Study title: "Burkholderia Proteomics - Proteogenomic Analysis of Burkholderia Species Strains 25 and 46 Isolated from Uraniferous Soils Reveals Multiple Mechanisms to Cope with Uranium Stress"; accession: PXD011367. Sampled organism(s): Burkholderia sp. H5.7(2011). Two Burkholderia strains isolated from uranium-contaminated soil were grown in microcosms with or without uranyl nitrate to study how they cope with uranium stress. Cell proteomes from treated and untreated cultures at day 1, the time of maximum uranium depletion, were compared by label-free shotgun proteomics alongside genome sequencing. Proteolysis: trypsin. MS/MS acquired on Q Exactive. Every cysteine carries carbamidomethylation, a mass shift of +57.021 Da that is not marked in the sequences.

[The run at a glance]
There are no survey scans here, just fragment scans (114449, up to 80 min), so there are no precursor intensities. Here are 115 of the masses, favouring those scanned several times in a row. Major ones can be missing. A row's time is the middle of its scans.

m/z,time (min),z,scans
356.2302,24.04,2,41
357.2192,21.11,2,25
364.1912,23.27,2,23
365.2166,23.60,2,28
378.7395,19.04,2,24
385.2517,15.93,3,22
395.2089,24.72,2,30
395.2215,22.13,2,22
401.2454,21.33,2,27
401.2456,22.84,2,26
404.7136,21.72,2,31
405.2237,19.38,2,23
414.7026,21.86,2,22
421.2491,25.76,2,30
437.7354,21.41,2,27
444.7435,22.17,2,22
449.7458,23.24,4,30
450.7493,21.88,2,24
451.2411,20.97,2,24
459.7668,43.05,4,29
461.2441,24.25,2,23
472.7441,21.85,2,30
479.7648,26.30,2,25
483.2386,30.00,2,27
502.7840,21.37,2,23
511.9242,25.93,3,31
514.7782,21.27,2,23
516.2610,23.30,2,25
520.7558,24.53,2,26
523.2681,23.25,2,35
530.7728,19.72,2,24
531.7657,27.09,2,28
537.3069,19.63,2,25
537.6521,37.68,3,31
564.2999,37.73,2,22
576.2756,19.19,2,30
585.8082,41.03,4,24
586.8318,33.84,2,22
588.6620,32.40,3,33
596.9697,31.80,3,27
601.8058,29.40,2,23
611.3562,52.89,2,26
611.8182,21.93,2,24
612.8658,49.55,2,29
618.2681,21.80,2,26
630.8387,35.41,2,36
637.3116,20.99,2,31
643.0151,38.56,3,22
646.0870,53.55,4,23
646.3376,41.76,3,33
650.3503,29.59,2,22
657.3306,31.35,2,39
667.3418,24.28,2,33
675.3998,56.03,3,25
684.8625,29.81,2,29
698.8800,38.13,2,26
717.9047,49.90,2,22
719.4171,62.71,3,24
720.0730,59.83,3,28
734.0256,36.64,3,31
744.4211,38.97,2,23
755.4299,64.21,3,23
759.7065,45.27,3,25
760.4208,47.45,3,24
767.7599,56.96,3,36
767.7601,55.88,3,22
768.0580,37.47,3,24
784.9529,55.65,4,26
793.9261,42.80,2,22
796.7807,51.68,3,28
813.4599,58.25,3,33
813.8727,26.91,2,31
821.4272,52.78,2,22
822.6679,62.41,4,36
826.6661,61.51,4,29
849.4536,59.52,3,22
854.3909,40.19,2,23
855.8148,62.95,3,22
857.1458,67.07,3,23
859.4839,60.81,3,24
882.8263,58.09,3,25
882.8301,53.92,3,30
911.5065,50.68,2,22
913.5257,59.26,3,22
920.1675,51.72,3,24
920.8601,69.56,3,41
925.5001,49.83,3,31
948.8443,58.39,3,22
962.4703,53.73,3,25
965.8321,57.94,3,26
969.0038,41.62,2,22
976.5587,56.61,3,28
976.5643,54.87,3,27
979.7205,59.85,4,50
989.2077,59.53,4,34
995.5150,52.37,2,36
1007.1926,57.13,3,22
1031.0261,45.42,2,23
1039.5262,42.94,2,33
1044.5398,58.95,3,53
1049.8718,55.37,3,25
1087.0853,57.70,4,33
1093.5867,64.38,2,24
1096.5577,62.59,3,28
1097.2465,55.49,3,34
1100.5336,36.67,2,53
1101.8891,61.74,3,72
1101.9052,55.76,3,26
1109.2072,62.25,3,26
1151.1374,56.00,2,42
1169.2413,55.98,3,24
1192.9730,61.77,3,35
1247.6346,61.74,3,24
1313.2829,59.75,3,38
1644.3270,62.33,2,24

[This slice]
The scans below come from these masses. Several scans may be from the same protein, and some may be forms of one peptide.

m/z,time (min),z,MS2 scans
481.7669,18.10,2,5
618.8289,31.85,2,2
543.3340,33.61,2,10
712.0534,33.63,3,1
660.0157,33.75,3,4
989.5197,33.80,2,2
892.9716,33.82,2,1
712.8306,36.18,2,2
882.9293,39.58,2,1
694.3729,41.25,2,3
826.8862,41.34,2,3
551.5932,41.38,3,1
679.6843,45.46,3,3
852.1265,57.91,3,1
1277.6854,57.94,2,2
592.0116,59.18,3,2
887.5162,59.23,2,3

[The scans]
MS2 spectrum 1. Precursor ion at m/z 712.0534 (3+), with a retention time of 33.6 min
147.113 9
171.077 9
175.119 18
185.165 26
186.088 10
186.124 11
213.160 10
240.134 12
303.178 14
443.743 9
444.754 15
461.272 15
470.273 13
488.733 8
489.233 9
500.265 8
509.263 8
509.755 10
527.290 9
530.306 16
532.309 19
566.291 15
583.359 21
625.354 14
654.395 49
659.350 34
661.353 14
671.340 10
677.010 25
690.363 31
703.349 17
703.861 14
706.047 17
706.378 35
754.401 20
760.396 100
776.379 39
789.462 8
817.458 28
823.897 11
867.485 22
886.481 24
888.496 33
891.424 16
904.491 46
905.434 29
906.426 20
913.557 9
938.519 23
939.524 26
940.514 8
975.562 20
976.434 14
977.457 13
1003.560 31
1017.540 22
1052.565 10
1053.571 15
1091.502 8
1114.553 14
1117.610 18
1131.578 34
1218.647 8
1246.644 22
Assigned peaks: y1 +R at 175.119, y3 +GA at 303.178, y5 +NI at 530.306, y6 +E at 659.350, y7 +T at 760.396, y8 +K at 888.496, y8(2+) at 444.754, y9 +E at 1017.540, y10 +N at 1131.578, y10(2+) at 566.291, b4 at 470.273, b5 +I at 583.359, b6 +A at 654.395, b7 +Y at 817.458, b8 +S at 904.491, b9 +V at 1003.560, b10 +N at 1117.610, b11 +E at 1246.644, y9-18(2+) at 500.265, y10-17 at 1114.553, b8-18 at 886.481, b8-18(2+) at 443.743, a7 at 789.462, a9 at 975.562, a11 at 1218.647, prec-18(3+) at 706.047, prec-17(3+) at 706.378
ID: RLAEIAYSVNEKTENIGAR
Estimated probability: 99%

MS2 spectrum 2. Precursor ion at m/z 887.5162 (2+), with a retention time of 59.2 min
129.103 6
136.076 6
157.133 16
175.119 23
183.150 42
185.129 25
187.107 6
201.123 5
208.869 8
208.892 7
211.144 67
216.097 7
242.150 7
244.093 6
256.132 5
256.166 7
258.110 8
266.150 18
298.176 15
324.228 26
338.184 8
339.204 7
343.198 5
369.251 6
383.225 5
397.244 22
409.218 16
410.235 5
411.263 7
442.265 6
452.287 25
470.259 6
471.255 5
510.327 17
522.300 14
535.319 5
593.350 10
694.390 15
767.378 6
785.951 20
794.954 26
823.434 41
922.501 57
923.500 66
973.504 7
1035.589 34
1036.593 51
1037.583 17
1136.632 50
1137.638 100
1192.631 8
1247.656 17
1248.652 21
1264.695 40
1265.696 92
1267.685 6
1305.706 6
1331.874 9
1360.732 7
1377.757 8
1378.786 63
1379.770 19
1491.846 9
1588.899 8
Assigned peaks: y1 +R at 175.119, y2 +Y at 338.184, y3 +A at 409.218, y4 +L at 522.300, y5 +A at 593.350, y6 +T at 694.390, y7 +E at 823.434, y8 +V at 922.501, y9 +L at 1035.589, y10 +T at 1136.632, y11 +Q at 1264.695, y12 +L at 1377.757, b2 +VS at 187.107, b4 +PL at 397.244, b5 +L at 510.327, y11-17 at 1247.656, y12-17 at 1360.732, y14-17(2+) at 785.951, b3-18 at 266.150, a3 at 256.166, a4 at 369.251, internal SPL at 298.176, internal PLL at 324.228, internal LQT at 343.198, internal SPLL at 411.263, internal QTLV at 442.265, internal PLLQ at 452.287, immonium Y at 136.076, y8 M+1 at 923.500, y11-17 M+1 at 1248.652
ID: VSPLLQTLVETALAYR
Estimated probability: 99%

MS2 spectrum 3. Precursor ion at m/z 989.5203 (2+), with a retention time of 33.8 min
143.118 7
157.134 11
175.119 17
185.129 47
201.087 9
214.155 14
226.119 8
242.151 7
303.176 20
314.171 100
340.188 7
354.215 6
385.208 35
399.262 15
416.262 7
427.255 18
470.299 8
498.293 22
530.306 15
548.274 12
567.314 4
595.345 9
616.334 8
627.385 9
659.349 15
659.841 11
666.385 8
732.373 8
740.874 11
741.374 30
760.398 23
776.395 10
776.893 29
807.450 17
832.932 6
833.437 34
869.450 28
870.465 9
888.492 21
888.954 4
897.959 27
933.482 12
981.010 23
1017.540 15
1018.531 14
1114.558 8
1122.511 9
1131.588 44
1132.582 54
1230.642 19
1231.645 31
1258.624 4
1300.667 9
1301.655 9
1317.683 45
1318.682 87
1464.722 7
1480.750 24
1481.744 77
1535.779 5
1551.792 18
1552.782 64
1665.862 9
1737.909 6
Compared with scan 1, this peptide measures about 156.11 Da lighter. The peaks in common include that scan's y1, y3, y5, y6, y7, y8, y9 and y10. Moved by the same mass: that scan's b5 to 427.255 (b4 here), b6 to 498.293 (b5 here).
Assigned peaks: y1 +R at 175.119, y3 +GA at 303.176, y4 +I at 416.262, y5 +N at 530.306, y6 +E at 659.349, y7 +T at 760.398, y8 +K at 888.492, y9 +E at 1017.540, y10 +N at 1131.588, y11 +V at 1230.642, y12 +S at 1317.683, y13 +Y at 1480.750, y13(2+) at 740.874, y14 +A at 1551.792, y14(2+) at 776.395, y15(2+) +I at 832.932, b2 +LA at 185.129, b3 +E at 314.171, b4 +I at 427.255, b5 +A at 498.293, y10-17 at 1114.558, y12-17 at 1300.667, y16-17(2+) at 888.954, a2 at 157.134, a4 at 399.262, a5 at 470.299, prec-17(2+) at 981.010, internal AE at 201.087, internal IGA at 242.151, internal AEIA at 385.208, y10 M+1 at 1132.582
ID: LAEIAYSVNEKTENIGAR
Estimated probability: 99%

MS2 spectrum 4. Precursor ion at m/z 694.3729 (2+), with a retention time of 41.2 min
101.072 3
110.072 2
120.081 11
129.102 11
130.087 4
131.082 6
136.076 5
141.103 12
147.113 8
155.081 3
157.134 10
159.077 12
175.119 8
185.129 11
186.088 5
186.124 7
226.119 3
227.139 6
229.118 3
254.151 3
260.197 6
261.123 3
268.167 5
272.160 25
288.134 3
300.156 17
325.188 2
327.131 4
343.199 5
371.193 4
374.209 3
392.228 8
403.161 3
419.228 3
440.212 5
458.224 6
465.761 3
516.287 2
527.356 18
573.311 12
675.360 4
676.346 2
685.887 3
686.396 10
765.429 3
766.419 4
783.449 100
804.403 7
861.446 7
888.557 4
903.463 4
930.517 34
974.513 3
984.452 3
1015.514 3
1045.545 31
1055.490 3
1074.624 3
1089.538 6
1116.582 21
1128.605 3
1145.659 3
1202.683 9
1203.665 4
Assigned peaks: y1 +R at 175.119, y5 at 516.287, y6 +G at 573.311, y7 +L at 686.396, y8 +P at 783.449, y8(2+) at 392.228, y9 +F at 930.517, y9(2+) at 465.761, y10 +D at 1045.545, y11 +A at 1116.582, b2 +SA at 159.077, b3 +L at 272.160, b4 +A at 343.199, b5 +D at 458.224, y8-17 at 766.419, b3-18 at 254.151, b4-18 at 325.188, b5-18 at 440.212, a2 at 131.082, internal AL-28 at 157.134, internal AL at 185.129, internal PLG at 268.167, internal LAD at 300.156, internal ALAD at 371.193, immonium F at 120.081
ID: SALADFPLGNGAVR
Estimated probability: 99%

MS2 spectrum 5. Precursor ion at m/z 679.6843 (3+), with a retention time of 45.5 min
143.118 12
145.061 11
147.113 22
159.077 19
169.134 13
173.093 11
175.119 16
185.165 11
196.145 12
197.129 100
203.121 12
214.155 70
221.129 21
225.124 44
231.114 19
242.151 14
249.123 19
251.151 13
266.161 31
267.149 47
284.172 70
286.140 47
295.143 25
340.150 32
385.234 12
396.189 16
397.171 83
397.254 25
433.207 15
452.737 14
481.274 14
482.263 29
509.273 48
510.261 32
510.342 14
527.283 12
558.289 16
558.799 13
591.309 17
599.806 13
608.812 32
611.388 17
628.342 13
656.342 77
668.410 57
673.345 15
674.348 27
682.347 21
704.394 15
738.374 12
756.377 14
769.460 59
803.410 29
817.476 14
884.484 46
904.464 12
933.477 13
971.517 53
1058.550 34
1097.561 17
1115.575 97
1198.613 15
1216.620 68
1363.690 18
Assigned peaks: y1 +K at 147.113, y2 +H at 284.172, y3 +L at 397.254, y4 +L at 510.342, y5 +T at 611.388, y6 +G at 668.410, y7 +T at 769.460, y7(2+) at 385.234, y8 +D at 884.484, y9 +S at 971.517, y10 +S at 1058.550, y11 +G at 1115.575, y11(2+) at 558.289, y12 +T at 1216.620, y12(2+) at 608.812, y13 +F at 1363.690, y13(2+) at 682.347, b2 +QI at 242.151, b5 +DGL at 527.283, b6 +F at 674.348, y2-18 at 266.161, y2-17 at 267.149, y11-18 at 1097.561, y12-18 at 1198.613, y12-18(2+) at 599.806, y13-18(2+) at 673.345, b2-17 at 225.124, b3-17 at 340.150, b4-18 at 396.189, b4-17 at 397.171, b5-18 at 509.273, b5-17 at 510.261, b6-18 at 656.342, b7-18 at 803.410, b8-18 at 904.464, a2 at 214.155, internal GS at 145.061, internal TG at 159.077, internal FT-28 at 221.129, internal FT-18 at 231.114, internal FT at 249.123, internal LH at 251.151, internal IDG at 286.140, internal FF at 295.143, internal DGLF at 433.207
ID: QIDGLFFTGSSDTGTLLHK
Estimated probability: 99%

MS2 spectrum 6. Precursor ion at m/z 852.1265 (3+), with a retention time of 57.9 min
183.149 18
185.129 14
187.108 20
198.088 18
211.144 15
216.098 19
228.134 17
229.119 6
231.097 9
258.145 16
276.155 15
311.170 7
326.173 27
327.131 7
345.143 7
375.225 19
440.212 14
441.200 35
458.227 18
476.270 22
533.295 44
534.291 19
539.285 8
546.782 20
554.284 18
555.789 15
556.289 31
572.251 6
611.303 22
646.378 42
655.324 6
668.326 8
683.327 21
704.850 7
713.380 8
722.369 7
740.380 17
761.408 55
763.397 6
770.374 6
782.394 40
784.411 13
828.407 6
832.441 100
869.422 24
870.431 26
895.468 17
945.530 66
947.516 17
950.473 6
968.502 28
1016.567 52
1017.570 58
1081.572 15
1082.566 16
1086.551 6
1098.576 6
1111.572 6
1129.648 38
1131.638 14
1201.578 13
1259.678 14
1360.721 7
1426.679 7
Assigned peaks: y2 +EK at 276.155, y3 +V at 375.225, y4 +T at 476.270, y5 +G at 533.295, y6 +L at 646.378, y7 +D at 761.408, y8 +A at 832.441, y9 +L at 945.530, y10 +A at 1016.567, y11 +L at 1129.648, b2 +VS at 187.108, b7 at 740.380, b8 +E at 869.422, b9 +V at 968.502, b10 +I at 1081.572, y2-18 at 258.145, b7-18 at 722.369, b9-18 at 950.473, internal PI-28 at 183.149, internal LA at 185.129, internal NT-18 at 198.088, internal PI at 211.144, internal NT at 216.098, internal IN at 228.134, internal ID at 229.119, internal TE at 231.097, internal PID at 326.173, internal NTE-18 at 327.131, internal NTE at 345.143, internal PIDD at 441.200, internal INTE at 458.227, internal PIDDI at 554.284, internal PIDDIE at 683.327, b8 M+1 at 870.431, y10 M+1 at 1017.570, b10 M+1 at 1082.566
ID: VSPIDDIEVINTELALADLGTVEK
Estimated probability: 99%

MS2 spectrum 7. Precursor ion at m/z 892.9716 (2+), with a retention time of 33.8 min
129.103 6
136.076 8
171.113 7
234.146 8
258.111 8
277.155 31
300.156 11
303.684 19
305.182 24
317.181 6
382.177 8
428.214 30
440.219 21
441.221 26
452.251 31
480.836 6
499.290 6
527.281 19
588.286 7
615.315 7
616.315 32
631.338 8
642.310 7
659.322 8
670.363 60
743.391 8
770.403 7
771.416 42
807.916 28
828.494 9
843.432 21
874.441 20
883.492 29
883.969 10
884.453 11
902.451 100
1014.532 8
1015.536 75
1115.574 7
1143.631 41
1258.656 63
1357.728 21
Assigned peaks: y8 at 902.451, y11 +VTR at 1258.656, y12 +V at 1357.728, y14(2+) +AG at 743.391, y15(2+) +E at 807.916, y16(2+) +A at 843.432, b2 +VA at 171.113, b3 +E at 300.156, b5 +AG at 428.214, b6 +V at 527.281, b9 +VTR at 883.492, y12-18(2+) at 670.363, prec-18(2+) at 883.969, prec-17(2+) at 884.453
ID: VAEAGVVTRAELDAIDR
Estimated probability: 45%

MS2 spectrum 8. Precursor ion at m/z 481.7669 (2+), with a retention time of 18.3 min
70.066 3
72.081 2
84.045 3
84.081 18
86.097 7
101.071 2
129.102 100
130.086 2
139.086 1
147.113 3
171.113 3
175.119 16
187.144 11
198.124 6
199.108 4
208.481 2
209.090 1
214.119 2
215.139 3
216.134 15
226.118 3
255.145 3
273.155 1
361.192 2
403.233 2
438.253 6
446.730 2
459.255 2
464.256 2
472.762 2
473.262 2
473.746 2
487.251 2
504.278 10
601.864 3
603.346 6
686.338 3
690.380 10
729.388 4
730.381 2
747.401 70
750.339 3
Assigned peaks: y1 +R at 175.119, y3 +LD at 403.233, y4 +T at 504.278, y5 +V at 603.346, y6 +S at 690.380, y7 +G at 747.401, y8(2+) +K at 438.253, b2 +SK at 216.134, b3 +G at 273.155, b5 +SV at 459.255, y4-17 at 487.251, y7-18 at 729.388, y7-17 at 730.381, b2-18 at 198.124, b2-17 at 199.108, b3-18 at 255.145, prec-18(2+) at 472.762, internal TL-28 at 187.144, internal TL at 215.139, immonium V at 72.081, immonium K-17 at 84.081, immonium L/I at 86.097
ID: SKGSVTLDR
Estimated probability: 99%

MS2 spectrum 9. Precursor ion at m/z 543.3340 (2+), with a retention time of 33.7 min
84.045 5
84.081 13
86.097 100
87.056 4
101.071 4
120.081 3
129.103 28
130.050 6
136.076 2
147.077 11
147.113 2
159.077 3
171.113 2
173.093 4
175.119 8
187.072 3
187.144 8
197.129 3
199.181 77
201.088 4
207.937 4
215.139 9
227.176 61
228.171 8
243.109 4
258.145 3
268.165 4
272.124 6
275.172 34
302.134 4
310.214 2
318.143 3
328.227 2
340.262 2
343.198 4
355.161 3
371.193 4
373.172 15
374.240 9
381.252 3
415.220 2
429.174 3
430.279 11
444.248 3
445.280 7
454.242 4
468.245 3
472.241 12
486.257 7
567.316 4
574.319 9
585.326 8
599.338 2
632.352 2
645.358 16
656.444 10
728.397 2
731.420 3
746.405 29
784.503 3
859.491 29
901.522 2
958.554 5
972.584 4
Assigned peaks: y1 +Q at 147.077, y2 +K at 275.172, y3 +V at 374.240, y4 +A at 445.280, y5 +E at 574.319, y6 +A at 645.358, y7 +T at 746.405, y8 +I at 859.491, b2 +LL at 227.176, b3 +I at 340.262, y1-17 at 130.050, y2-17 at 258.145, y7-18 at 728.397, a2 at 199.181, internal AV at 171.113, internal TA at 173.093, internal IT-28 at 187.144, internal IT-18 at 197.129, internal AE at 201.088, internal IT at 215.139, internal VK at 228.171, internal AEA at 272.124, internal TAE at 302.134, internal AEAV at 371.193, internal TAEA at 373.172, internal ITAE at 415.220, immonium E-18 at 84.045, immonium K-17 at 84.081, immonium L/I at 86.097, immonium Q at 101.071
ID: LLITAEAVKQ
Estimated probability: 99%

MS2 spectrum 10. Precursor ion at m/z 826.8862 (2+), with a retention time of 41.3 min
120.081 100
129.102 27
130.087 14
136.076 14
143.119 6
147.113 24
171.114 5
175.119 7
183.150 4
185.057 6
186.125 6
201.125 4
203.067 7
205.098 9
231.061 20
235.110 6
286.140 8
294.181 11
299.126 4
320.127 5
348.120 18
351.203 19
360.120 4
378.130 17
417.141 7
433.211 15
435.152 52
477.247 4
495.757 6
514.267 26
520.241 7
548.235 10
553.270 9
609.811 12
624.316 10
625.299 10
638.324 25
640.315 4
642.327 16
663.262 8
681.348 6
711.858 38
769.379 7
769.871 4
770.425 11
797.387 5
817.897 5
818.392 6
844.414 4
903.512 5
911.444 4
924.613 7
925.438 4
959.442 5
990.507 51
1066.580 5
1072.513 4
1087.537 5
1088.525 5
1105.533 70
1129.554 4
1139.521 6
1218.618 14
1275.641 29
Assigned peaks: y1 +K at 147.113, y2 +F at 294.181, y3 +G at 351.203, y4 +Y at 514.267, y5 +Q at 642.327, y6 +K at 770.425, y8 +YG at 990.507, y8(2+) at 495.757, y9 +D at 1105.533, y9(2+) at 553.270, y10 +L at 1218.618, y10(2+) at 609.811, y11 +G at 1275.641, y11(2+) at 638.324, y12(2+) +F at 711.858, b2 +DD at 231.061, b3 +F at 378.130, b4 +G at 435.152, b5 +L at 548.235, b6 +D at 663.262, y1-18 at 129.102, y1-17 at 130.087, y5-17 at 625.299, b3-18 at 360.120, b4-18 at 417.141, a2 at 203.067, a5 at 520.241, internal GL-28 at 143.119, internal GL at 171.114, internal GK at 186.125, internal FG at 205.098, internal GLD at 286.140, internal DFG at 320.127, internal DFGL at 433.211, internal YGKQ at 477.247, immonium F at 120.081, immonium Y at 136.076
ID: DDFGLDYGKQYGFK
Estimated probability: 99%

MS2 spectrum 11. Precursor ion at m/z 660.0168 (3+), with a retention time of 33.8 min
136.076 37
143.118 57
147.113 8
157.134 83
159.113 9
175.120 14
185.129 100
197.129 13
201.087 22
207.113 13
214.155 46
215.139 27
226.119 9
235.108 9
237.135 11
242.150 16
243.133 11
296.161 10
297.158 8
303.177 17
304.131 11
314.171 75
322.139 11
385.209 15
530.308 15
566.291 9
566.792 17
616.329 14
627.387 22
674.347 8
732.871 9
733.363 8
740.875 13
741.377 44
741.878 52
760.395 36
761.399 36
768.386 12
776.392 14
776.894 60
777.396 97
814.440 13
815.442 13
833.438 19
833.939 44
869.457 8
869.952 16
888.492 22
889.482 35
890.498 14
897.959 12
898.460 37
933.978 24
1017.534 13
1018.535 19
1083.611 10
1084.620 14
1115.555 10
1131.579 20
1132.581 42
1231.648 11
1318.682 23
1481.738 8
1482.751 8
Same neutral mass as scan 3, in a different charge state and at about the same time. Recurring here: that scan's y3, y5, y7, y8, y9, y10, y13(2+) and y14(2+).
Assigned peaks: y1 +R at 175.120, y3 +GA at 303.177, y5 +NI at 530.308, y7 +TE at 760.395, y8 +K at 888.492, y9 +E at 1017.534, y10 +N at 1131.579, y10(2+) at 566.291, y13(2+) +YSV at 740.875, y14(2+) +A at 776.392, b2 +LA at 185.129, b3 +E at 314.171, b3-18 at 296.161, a2 at 157.134, internal IGA at 242.150, internal AYS-18 at 304.131, internal AYS at 322.139, internal AEIA at 385.209, immonium Y at 136.076
ID: LAEIAYSVNEKTENIGAR
Estimated probability: 99%

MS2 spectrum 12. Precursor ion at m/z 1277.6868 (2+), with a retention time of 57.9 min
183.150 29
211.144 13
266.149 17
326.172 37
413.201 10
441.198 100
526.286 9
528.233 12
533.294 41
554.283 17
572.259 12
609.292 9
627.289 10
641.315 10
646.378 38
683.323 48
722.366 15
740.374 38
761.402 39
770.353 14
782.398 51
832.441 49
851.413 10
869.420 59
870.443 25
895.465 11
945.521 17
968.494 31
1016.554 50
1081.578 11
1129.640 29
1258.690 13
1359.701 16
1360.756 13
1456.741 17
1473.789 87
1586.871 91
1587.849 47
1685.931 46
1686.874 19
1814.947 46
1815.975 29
Same neutral mass as scan 6, in a different charge state and at about the same time. Recurring here: that scan's b10, y5, y6, y7, y8, y9, y10 and y11.
Assigned peaks: y5 at 533.294, y6 +L at 646.378, y7 +D at 761.402, y8 +A at 832.441, y9 +L at 945.521, y10 +A at 1016.554, y11 +L at 1129.640, y12 +E at 1258.690, y14 +NT at 1473.789, y15 +I at 1586.871, y16 +V at 1685.931, y17 +E at 1814.947, b6 at 627.289, b7 +I at 740.374, b8 +E at 869.420, b9 +V at 968.494, b10 +I at 1081.578, y14-17 at 1456.741, b3-18 at 266.149, b6-18 at 609.292, b7-18 at 722.366, b8-18 at 851.413, internal PI-28 at 183.150, internal PI at 211.144, internal PID at 326.172, internal SPID at 413.201, internal PIDD at 441.198, internal PIDDI at 554.283, internal PIDDIE at 683.323
ID: VSPIDDIEVINTELALADLGTVEK
Estimated probability: 99%

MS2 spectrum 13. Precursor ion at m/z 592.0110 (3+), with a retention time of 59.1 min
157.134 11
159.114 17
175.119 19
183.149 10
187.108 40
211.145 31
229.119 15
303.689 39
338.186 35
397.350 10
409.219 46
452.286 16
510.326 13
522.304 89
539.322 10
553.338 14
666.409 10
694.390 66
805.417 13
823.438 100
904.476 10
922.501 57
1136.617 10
Same neutral mass as scan 2, at another charge and at about the same time. Shared peaks include that scan's y1, y2, y3, y4, y6, y7, y8 and y10.
Assigned peaks: y1 +R at 175.119, y2 +Y at 338.186, y3 +A at 409.219, y4 +L at 522.304, y6 +TA at 694.390, y7 +E at 823.438, y8 +V at 922.501, y10 +TL at 1136.617, b2 +VS at 187.108, b5 +PLL at 510.326, y7-18 at 805.417, y8-18 at 904.476, a2 at 159.114, internal PL-28 at 183.149, internal PL at 211.145, internal VE at 229.119, internal PLLQ at 452.286, internal PLLQT at 553.338
ID: VSPLLQTLVETALAYR
Estimated probability: 99%

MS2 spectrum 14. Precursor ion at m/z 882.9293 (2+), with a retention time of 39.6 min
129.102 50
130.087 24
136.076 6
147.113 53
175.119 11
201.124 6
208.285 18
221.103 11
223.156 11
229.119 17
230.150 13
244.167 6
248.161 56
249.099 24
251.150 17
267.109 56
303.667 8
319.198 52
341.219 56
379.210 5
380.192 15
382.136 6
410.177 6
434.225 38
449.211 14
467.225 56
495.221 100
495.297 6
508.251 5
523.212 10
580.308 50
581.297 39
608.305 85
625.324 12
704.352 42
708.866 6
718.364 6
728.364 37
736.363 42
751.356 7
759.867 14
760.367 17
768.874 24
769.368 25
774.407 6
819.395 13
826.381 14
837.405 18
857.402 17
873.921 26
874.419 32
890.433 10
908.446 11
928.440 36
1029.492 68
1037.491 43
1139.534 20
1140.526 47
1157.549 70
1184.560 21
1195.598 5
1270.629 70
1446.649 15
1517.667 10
Assigned peaks: none
ID: unidentified

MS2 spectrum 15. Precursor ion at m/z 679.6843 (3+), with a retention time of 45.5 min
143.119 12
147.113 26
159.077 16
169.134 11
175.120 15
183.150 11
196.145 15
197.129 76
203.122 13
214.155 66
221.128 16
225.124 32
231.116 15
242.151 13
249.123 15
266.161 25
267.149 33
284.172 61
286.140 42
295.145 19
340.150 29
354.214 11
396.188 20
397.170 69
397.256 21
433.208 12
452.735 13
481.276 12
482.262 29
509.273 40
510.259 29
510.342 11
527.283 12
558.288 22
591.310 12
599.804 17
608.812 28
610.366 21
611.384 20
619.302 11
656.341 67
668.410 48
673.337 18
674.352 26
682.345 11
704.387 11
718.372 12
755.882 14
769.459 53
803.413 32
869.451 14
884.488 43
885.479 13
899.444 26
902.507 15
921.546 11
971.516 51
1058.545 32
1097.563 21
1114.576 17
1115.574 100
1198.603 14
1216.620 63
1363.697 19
Same precursor as scan 5 and at about the same time. Shared peaks include that scan's y9, y10, y11, y11(2+), y12, y12(2+), y13 and y13(2+).
Assigned peaks: y1 +K at 147.113, y2 +H at 284.172, y3 +L at 397.256, y4 +L at 510.342, y5 +T at 611.384, y6 +G at 668.410, y7 +T at 769.459, y8 +D at 884.488, y9 +S at 971.516, y10 +S at 1058.545, y11 +G at 1115.574, y11(2+) at 558.288, y12 +T at 1216.620, y12(2+) at 608.812, y13 +F at 1363.697, y13(2+) at 682.345, y14(2+) +F at 755.882, b2 +QI at 242.151, b5 +DGL at 527.283, b6 +F at 674.352, y2-18 at 266.161, y2-17 at 267.149, y11-18 at 1097.563, y12-18 at 1198.603, y12-18(2+) at 599.804, y13-18(2+) at 673.337, b2-17 at 225.124, b3-17 at 340.150, b4-18 at 396.188, b4-17 at 397.170, b5-18 at 509.273, b5-17 at 510.259, b6-18 at 656.341, b7-18 at 803.413, a2 at 214.155, internal TG at 159.077, internal FT-28 at 221.128, internal FT at 249.123, internal IDG at 286.140, internal FF at 295.145, internal DGLF at 433.208
ID: QIDGLFFTGSSDTGTLLHK
Estimated probability: 99%
Further peaks fit a co-eluting peptide: GRSPVLPITPDAIVDETVR/3 at m/z 679.05, with y1 at 175.120, b6 at 610.366, y5 at 619.302, y6 at 718.372, y10 at 1114.576

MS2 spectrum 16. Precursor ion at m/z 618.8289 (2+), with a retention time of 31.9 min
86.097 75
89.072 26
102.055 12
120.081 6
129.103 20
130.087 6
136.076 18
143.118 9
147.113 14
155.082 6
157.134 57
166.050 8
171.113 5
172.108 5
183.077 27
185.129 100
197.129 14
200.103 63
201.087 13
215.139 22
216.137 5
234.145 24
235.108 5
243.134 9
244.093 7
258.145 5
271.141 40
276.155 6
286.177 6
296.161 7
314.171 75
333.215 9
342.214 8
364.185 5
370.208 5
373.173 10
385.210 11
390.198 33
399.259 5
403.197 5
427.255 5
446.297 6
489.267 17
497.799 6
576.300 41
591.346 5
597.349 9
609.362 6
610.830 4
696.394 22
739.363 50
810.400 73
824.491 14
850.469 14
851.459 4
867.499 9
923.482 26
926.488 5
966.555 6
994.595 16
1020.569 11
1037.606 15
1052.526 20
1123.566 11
Compared with scan 3, the neutral mass is about 741.38 Da lighter. The peaks in common include that scan's b2, b3 and b4. Moved by the same mass: that scan's y8 to 147.113 (y1 here), y9 to 276.155 (y2 here), y10 to 390.198 (y3 here), y11 to 489.267 (y4 here), y12 to 576.300 (y5 here).
Assigned peaks: y1 +K at 147.113, y2 +E at 276.155, y3 +N at 390.198, y4 +V at 489.267, y5 +S at 576.300, y6 +Y at 739.363, y7 +A at 810.400, y8 +I at 923.482, y9 +E at 1052.526, y10 +A at 1123.566, b2 +LA at 185.129, b3 +E at 314.171, b4 +I at 427.255, y1-18 at 129.103, y1-17 at 130.087, y2-18 at 258.145, y3-17 at 373.173, b3-18 at 296.161, a2 at 157.134, a3 at 286.177, a4 at 399.259, internal AE-18 at 183.077, internal AE at 201.087, internal EI-28 at 215.139, internal AY at 235.108, internal EI at 243.134, internal NE at 244.093, internal AEIA at 385.210, immonium L/I at 86.097, immonium E at 102.055, immonium Y at 136.076
ID: LAEIAYSVNEK
Estimated probability: 99%
Further peaks fit a co-eluting peptide: AAGVAEDHIILK/2 at m/z 618.85, with b3 at 200.103, b5 at 370.208, y7 at 867.499, y9 at 1037.606

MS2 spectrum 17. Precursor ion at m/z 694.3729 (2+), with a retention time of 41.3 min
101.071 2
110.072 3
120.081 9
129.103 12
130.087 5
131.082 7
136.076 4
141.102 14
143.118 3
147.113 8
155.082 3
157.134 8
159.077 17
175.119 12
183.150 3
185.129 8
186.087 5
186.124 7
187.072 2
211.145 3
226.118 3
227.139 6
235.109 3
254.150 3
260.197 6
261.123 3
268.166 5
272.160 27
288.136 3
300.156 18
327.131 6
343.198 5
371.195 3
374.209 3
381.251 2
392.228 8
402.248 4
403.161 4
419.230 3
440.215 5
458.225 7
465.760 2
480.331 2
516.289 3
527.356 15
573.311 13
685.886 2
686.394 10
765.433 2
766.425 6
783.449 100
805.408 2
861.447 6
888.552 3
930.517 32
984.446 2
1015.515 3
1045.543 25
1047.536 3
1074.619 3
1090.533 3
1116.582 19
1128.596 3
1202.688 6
Same precursor as scan 4 and at about the same time. Recurring here: scan 4's y6, y7, y8, y8(2+), y9, y9(2+), y10 and y11.
Assigned peaks: y1 +R at 175.119, y4 +GAV at 402.248, y5 +N at 516.289, y6 +G at 573.311, y7 +L at 686.394, y8 +P at 783.449, y8(2+) at 392.228, y9 +F at 930.517, y9(2+) at 465.760, y10 +D at 1045.543, y11 +A at 1116.582, b2 +SA at 159.077, b3 +L at 272.160, b4 +A at 343.198, b5 +D at 458.225, y8-17 at 766.425, b3-18 at 254.150, b5-18 at 440.215, a2 at 131.082, internal AL-28 at 157.134, internal PL-28 at 183.150, internal AL at 185.129, internal AD at 187.072, internal PL at 211.145, internal PLG at 268.166, internal LAD at 300.156, internal ALAD at 371.195, immonium F at 120.081
ID: SALADFPLGNGAVR
Estimated probability: 99%

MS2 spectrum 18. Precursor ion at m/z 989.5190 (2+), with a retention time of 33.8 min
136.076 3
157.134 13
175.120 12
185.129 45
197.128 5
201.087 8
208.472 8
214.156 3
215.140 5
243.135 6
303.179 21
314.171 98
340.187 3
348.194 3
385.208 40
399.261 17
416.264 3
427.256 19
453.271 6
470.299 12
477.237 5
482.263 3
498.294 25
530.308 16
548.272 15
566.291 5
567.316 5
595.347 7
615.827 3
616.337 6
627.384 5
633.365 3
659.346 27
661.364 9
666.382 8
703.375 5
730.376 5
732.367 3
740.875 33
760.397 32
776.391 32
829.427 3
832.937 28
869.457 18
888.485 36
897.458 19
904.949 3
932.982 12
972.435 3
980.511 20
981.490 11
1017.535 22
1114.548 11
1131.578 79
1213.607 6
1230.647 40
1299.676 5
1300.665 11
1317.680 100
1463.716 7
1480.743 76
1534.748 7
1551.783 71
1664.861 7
Same precursor as scan 3 and at about the same time. Shared peaks include that scan's y10, y11, y12, y13, y13(2+), y14, y14(2+) and y15(2+).
Assigned peaks: y1 +R at 175.120, y3 +GA at 303.179, y4 +I at 416.264, y5 +N at 530.308, y6 +E at 659.346, y7 +T at 760.397, y8 +K at 888.485, y9 +E at 1017.535, y10 +N at 1131.578, y10(2+) at 566.291, y11 +V at 1230.647, y11(2+) at 615.827, y12 +S at 1317.680, y13 +Y at 1480.743, y13(2+) at 740.875, y14 +A at 1551.783, y14(2+) at 776.391, y15 +I at 1664.861, y15(2+) at 832.937, y16(2+) +E at 897.458, y17(2+) +A at 932.982, b2 +LA at 185.129, b3 +E at 314.171, b4 +I at 427.256, b5 +A at 498.294, b6 +Y at 661.364, y10-17 at 1114.548, y12-18 at 1299.676, y13-17 at 1463.716, y13-17(2+) at 732.367, y14-17 at 1534.748, b7-18 at 730.376, b15-18(2+) at 829.427, a2 at 157.134, a4 at 399.261, a5 at 470.299, a6 at 633.365, prec-18(2+) at 980.511, internal AE at 201.087, internal EI-28 at 215.140, internal EI at 243.135, internal IAY at 348.194, internal AEIA at 385.208, internal EIAY at 477.237, immonium Y at 136.076
ID: LAEIAYSVNEKTENIGAR
Estimated probability: 99%

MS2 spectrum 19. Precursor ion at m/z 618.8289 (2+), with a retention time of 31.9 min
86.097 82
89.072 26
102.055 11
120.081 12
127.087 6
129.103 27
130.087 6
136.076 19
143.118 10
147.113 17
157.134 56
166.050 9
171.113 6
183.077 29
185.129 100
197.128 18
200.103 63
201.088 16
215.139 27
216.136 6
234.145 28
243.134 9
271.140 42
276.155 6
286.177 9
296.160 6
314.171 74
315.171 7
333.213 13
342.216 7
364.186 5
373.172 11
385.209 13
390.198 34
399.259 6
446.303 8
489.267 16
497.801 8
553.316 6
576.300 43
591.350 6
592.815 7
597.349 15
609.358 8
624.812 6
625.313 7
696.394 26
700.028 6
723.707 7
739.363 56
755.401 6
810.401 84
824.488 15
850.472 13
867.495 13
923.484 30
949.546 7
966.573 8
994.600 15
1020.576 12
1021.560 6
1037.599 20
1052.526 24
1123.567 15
Same precursor as scan 16 and at about the same time. Shared peaks include that scan's y3, y4, y5, y6, y7, y8, y9 and y10.
Assigned peaks: y1 +K at 147.113, y2 +E at 276.155, y3 +N at 390.198, y4 +V at 489.267, y5 +S at 576.300, y6 +Y at 739.363, y7 +A at 810.401, y8 +I at 923.484, y9 +E at 1052.526, y10 +A at 1123.567, b2 +LA at 185.129, b3 +E at 314.171, y1-18 at 129.103, y1-17 at 130.087, y3-17 at 373.172, b3-18 at 296.160, a2 at 157.134, a3 at 286.177, internal AE-18 at 183.077, internal AE at 201.088, internal EI-28 at 215.139, internal EI at 243.134, internal AEIA at 385.209, immonium L/I at 86.097, immonium E at 102.055, immonium Y at 136.076
ID: LAEIAYSVNEK
Estimated probability: 99%

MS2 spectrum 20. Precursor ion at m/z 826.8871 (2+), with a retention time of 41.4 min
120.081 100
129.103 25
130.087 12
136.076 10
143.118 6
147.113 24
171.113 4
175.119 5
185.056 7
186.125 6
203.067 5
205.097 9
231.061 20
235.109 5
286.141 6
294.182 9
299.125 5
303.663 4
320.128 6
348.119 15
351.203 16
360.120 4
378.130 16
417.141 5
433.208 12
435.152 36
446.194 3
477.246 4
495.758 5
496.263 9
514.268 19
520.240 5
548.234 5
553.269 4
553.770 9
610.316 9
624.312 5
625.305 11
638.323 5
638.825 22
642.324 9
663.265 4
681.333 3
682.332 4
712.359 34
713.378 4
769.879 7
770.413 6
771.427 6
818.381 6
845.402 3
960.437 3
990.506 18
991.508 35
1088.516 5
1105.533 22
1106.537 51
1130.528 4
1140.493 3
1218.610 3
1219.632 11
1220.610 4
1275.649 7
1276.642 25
The same precursor as scan 10 and at about the same time. Shared peaks include scan 10's y6, y8, y8(2+), y9, y9(2+), y10, y11 and y11(2+).
Assigned peaks: y1 +K at 147.113, y2 +F at 294.182, y3 +G at 351.203, y4 +Y at 514.268, y5 +Q at 642.324, y6 +K at 770.413, y8 +YG at 990.506, y8(2+) at 495.758, y9 +D at 1105.533, y9(2+) at 553.269, y10 +L at 1218.610, y11 +G at 1275.649, y11(2+) at 638.323, b2 +DD at 231.061, b3 +F at 378.130, b4 +G at 435.152, b5 +L at 548.234, b6 +D at 663.265, y1-18 at 129.103, y1-17 at 130.087, y5-17 at 625.305, y9-17 at 1088.516, b3-18 at 360.120, b4-18 at 417.141, a2 at 203.067, a5 at 520.240, internal GL-28 at 143.118, internal GL at 171.113, internal GK at 186.125, internal FG at 205.097, internal GLD at 286.141, internal DFGL at 433.208, internal YGKQ at 477.246, immonium F at 120.081, immonium Y at 136.076
ID: DDFGLDYGKQYGFK
Estimated probability: 99%

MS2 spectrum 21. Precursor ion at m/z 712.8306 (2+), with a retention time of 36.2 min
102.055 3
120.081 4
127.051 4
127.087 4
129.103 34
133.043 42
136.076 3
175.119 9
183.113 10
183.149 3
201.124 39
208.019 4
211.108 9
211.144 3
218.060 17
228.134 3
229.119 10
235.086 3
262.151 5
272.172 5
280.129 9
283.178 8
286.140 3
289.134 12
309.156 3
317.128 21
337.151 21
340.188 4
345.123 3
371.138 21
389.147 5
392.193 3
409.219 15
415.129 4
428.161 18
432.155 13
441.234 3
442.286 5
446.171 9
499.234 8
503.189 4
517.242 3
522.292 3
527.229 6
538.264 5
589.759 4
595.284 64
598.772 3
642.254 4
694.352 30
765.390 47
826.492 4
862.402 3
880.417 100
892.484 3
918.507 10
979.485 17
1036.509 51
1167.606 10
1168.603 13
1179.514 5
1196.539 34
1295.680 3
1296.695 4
Assigned peaks: y1 +R at 175.119, y2 +S at 262.151, y3 +F at 409.219, y4 +E at 538.264, y5 +G at 595.284, y6 +V at 694.352, y7 +A at 765.390, y8 +D at 880.417, y9 +V at 979.485, y10 +G at 1036.509, y11 +C at 1196.539, y11(2+) at 598.772, b2 +EV at 229.119, b3 +C at 389.147, b4 +G at 446.171, y3-17 at 392.193, y8-18 at 862.402, y11-17 at 1179.514, b2-18 at 211.108, b3-18 at 371.138, b4-18 at 428.161, b5-18 at 527.229, b6-18 at 642.254, a1 at 102.055, a2 at 201.124, internal CG at 218.060, internal AVG at 228.134, internal VDA at 286.140, internal VCG at 317.128, internal CGVD at 432.155, immonium F at 120.081, immonium C(cam) at 133.043
ID: EVCGVDAVGEFSR
Estimated probability: 99%

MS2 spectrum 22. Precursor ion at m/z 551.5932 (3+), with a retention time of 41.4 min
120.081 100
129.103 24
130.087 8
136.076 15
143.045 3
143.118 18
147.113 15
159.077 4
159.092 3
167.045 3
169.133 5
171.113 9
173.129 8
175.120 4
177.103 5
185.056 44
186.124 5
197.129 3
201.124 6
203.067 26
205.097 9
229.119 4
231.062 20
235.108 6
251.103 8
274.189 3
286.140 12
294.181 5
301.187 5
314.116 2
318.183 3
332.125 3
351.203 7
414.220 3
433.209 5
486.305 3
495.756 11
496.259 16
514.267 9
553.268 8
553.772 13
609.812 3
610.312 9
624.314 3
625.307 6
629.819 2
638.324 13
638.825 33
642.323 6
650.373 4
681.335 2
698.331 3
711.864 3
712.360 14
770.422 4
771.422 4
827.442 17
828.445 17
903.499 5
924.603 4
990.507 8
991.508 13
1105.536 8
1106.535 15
Same neutral mass as scan 10, in a different charge state and at about the same time. Recurring here: scan 10's y6, y8, y8(2+), y9, y9(2+), y10(2+), y11(2+) and y12(2+).
Assigned peaks: y1 +K at 147.113, y2 +F at 294.181, y3 +G at 351.203, y4 +Y at 514.267, y5 +Q at 642.323, y6 +K at 770.422, y7 +G at 827.442, y7(2+) at 414.220, y8 +Y at 990.507, y8(2+) at 495.756, y9 +D at 1105.536, y9(2+) at 553.268, y10(2+) +L at 609.812, y11(2+) +G at 638.324, y12(2+) +F at 711.864, b2 +DD at 231.062, y1-18 at 129.103, y1-17 at 130.087, y4-18 at 496.259, a2 at 203.067, internal GL-28 at 143.118, internal GL at 171.113, internal FG-28 at 177.103, internal GK at 186.124, internal LD-28 at 201.124, internal FG at 205.097, internal LD at 229.119, internal GLD at 286.140, internal FGL at 318.183, internal DFGL at 433.209, immonium F at 120.081, immonium Y at 136.076, y7 M+1 at 828.445
ID: DDFGLDYGKQYGFK
Estimated probability: 99%

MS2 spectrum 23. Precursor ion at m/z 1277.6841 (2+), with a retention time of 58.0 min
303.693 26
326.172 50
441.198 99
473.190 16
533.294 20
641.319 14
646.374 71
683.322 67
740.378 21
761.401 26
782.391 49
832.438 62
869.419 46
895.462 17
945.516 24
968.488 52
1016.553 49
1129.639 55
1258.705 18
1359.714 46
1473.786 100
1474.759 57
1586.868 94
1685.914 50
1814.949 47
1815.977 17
Same neutral mass as scan 6, at another charge and at about the same time. Recurring here: scan 6's b9, y5, y6, y7, y8, y9, y10 and y11.
Assigned peaks: y5 at 533.294, y6 +L at 646.374, y7 +D at 761.401, y8 +A at 832.438, y9 +L at 945.516, y10 +A at 1016.553, y11 +L at 1129.639, y12 +E at 1258.705, y13 +T at 1359.714, y14 +N at 1473.786, y15 +I at 1586.868, y16 +V at 1685.914, y17 +E at 1814.949, b7 at 740.378, b8 +E at 869.419, b9 +V at 968.488, internal PID at 326.172, internal PIDD at 441.198, internal PIDDIE at 683.322
ID: VSPIDDIEVINTELALADLGTVEK
Estimated probability: 99%

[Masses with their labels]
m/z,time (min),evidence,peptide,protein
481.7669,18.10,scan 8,SKGSVTLDR,Polyisoprenoid-binding protein (A0A2S8J2Z0)
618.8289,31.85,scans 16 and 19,LAEIAYSVNEK,hslU
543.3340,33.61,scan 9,LLITAEAVKQ,Polyisoprenoid-binding protein (A0A2S8J2Z0)
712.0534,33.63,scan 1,RLAEIAYSVNEKTENIGAR,hslU
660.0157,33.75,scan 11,LAEIAYSVNEKTENIGAR,hslU
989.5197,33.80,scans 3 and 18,LAEIAYSVNEKTENIGAR,hslU
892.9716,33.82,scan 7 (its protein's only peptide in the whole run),VAEAGVVTRAELDAIDR (only a guess),"Thiamine pyrophosphate-dependent dehydrogenase E1 component subunit alpha (A0AB74DB69), if the peptide is right (rests on one peptide)"
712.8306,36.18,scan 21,EVCGVDAVGEFSR,Polyisoprenoid-binding protein (A0A2S8J2Z0)
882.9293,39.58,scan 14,no label,-
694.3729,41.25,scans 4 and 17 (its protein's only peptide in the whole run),SALADFPLGNGAVR,DUF4136 domain-containing protein (A0AAW3NMG7) (rests on one peptide)
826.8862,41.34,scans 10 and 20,DDFGLDYGKQYGFK,Polyisoprenoid-binding protein (A0A2S8J2Z0)
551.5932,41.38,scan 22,DDFGLDYGKQYGFK,Polyisoprenoid-binding protein (A0A2S8J2Z0)
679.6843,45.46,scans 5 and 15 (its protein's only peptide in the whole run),QIDGLFFTGSSDTGTLLHK,astD (rests on one peptide)
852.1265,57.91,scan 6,VSPIDDIEVINTELALADLGTVEK,ychF
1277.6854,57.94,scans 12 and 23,VSPIDDIEVINTELALADLGTVEK,ychF
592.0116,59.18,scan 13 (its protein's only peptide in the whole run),VSPLLQTLVETALAYR,N-formylglutamate deformylase (A0A119UPL8) (rests on one peptide)
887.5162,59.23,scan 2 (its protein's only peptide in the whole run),VSPLLQTLVETALAYR,N-formylglutamate deformylase (A0A119UPL8) (rests on one peptide)

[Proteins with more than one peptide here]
- Scans 1, 3, 11, 16, 18 and 19: 3 peptides of ATP-dependent protease ATPase subunit HslU (hslU, A0A2S8J5D2, Burkholderia cepacia). These scans cover residues 379-397 of its 447 residues.
- Scans 8, 9, 10, 20, 21 and 22: 4 peptides of Polyisoprenoid-binding protein (C5615_03450, A0A2S8J2Z0, Burkholderia cepacia). These scans cover residues 56-64, 152-178 and 183-192 of its 193 residues.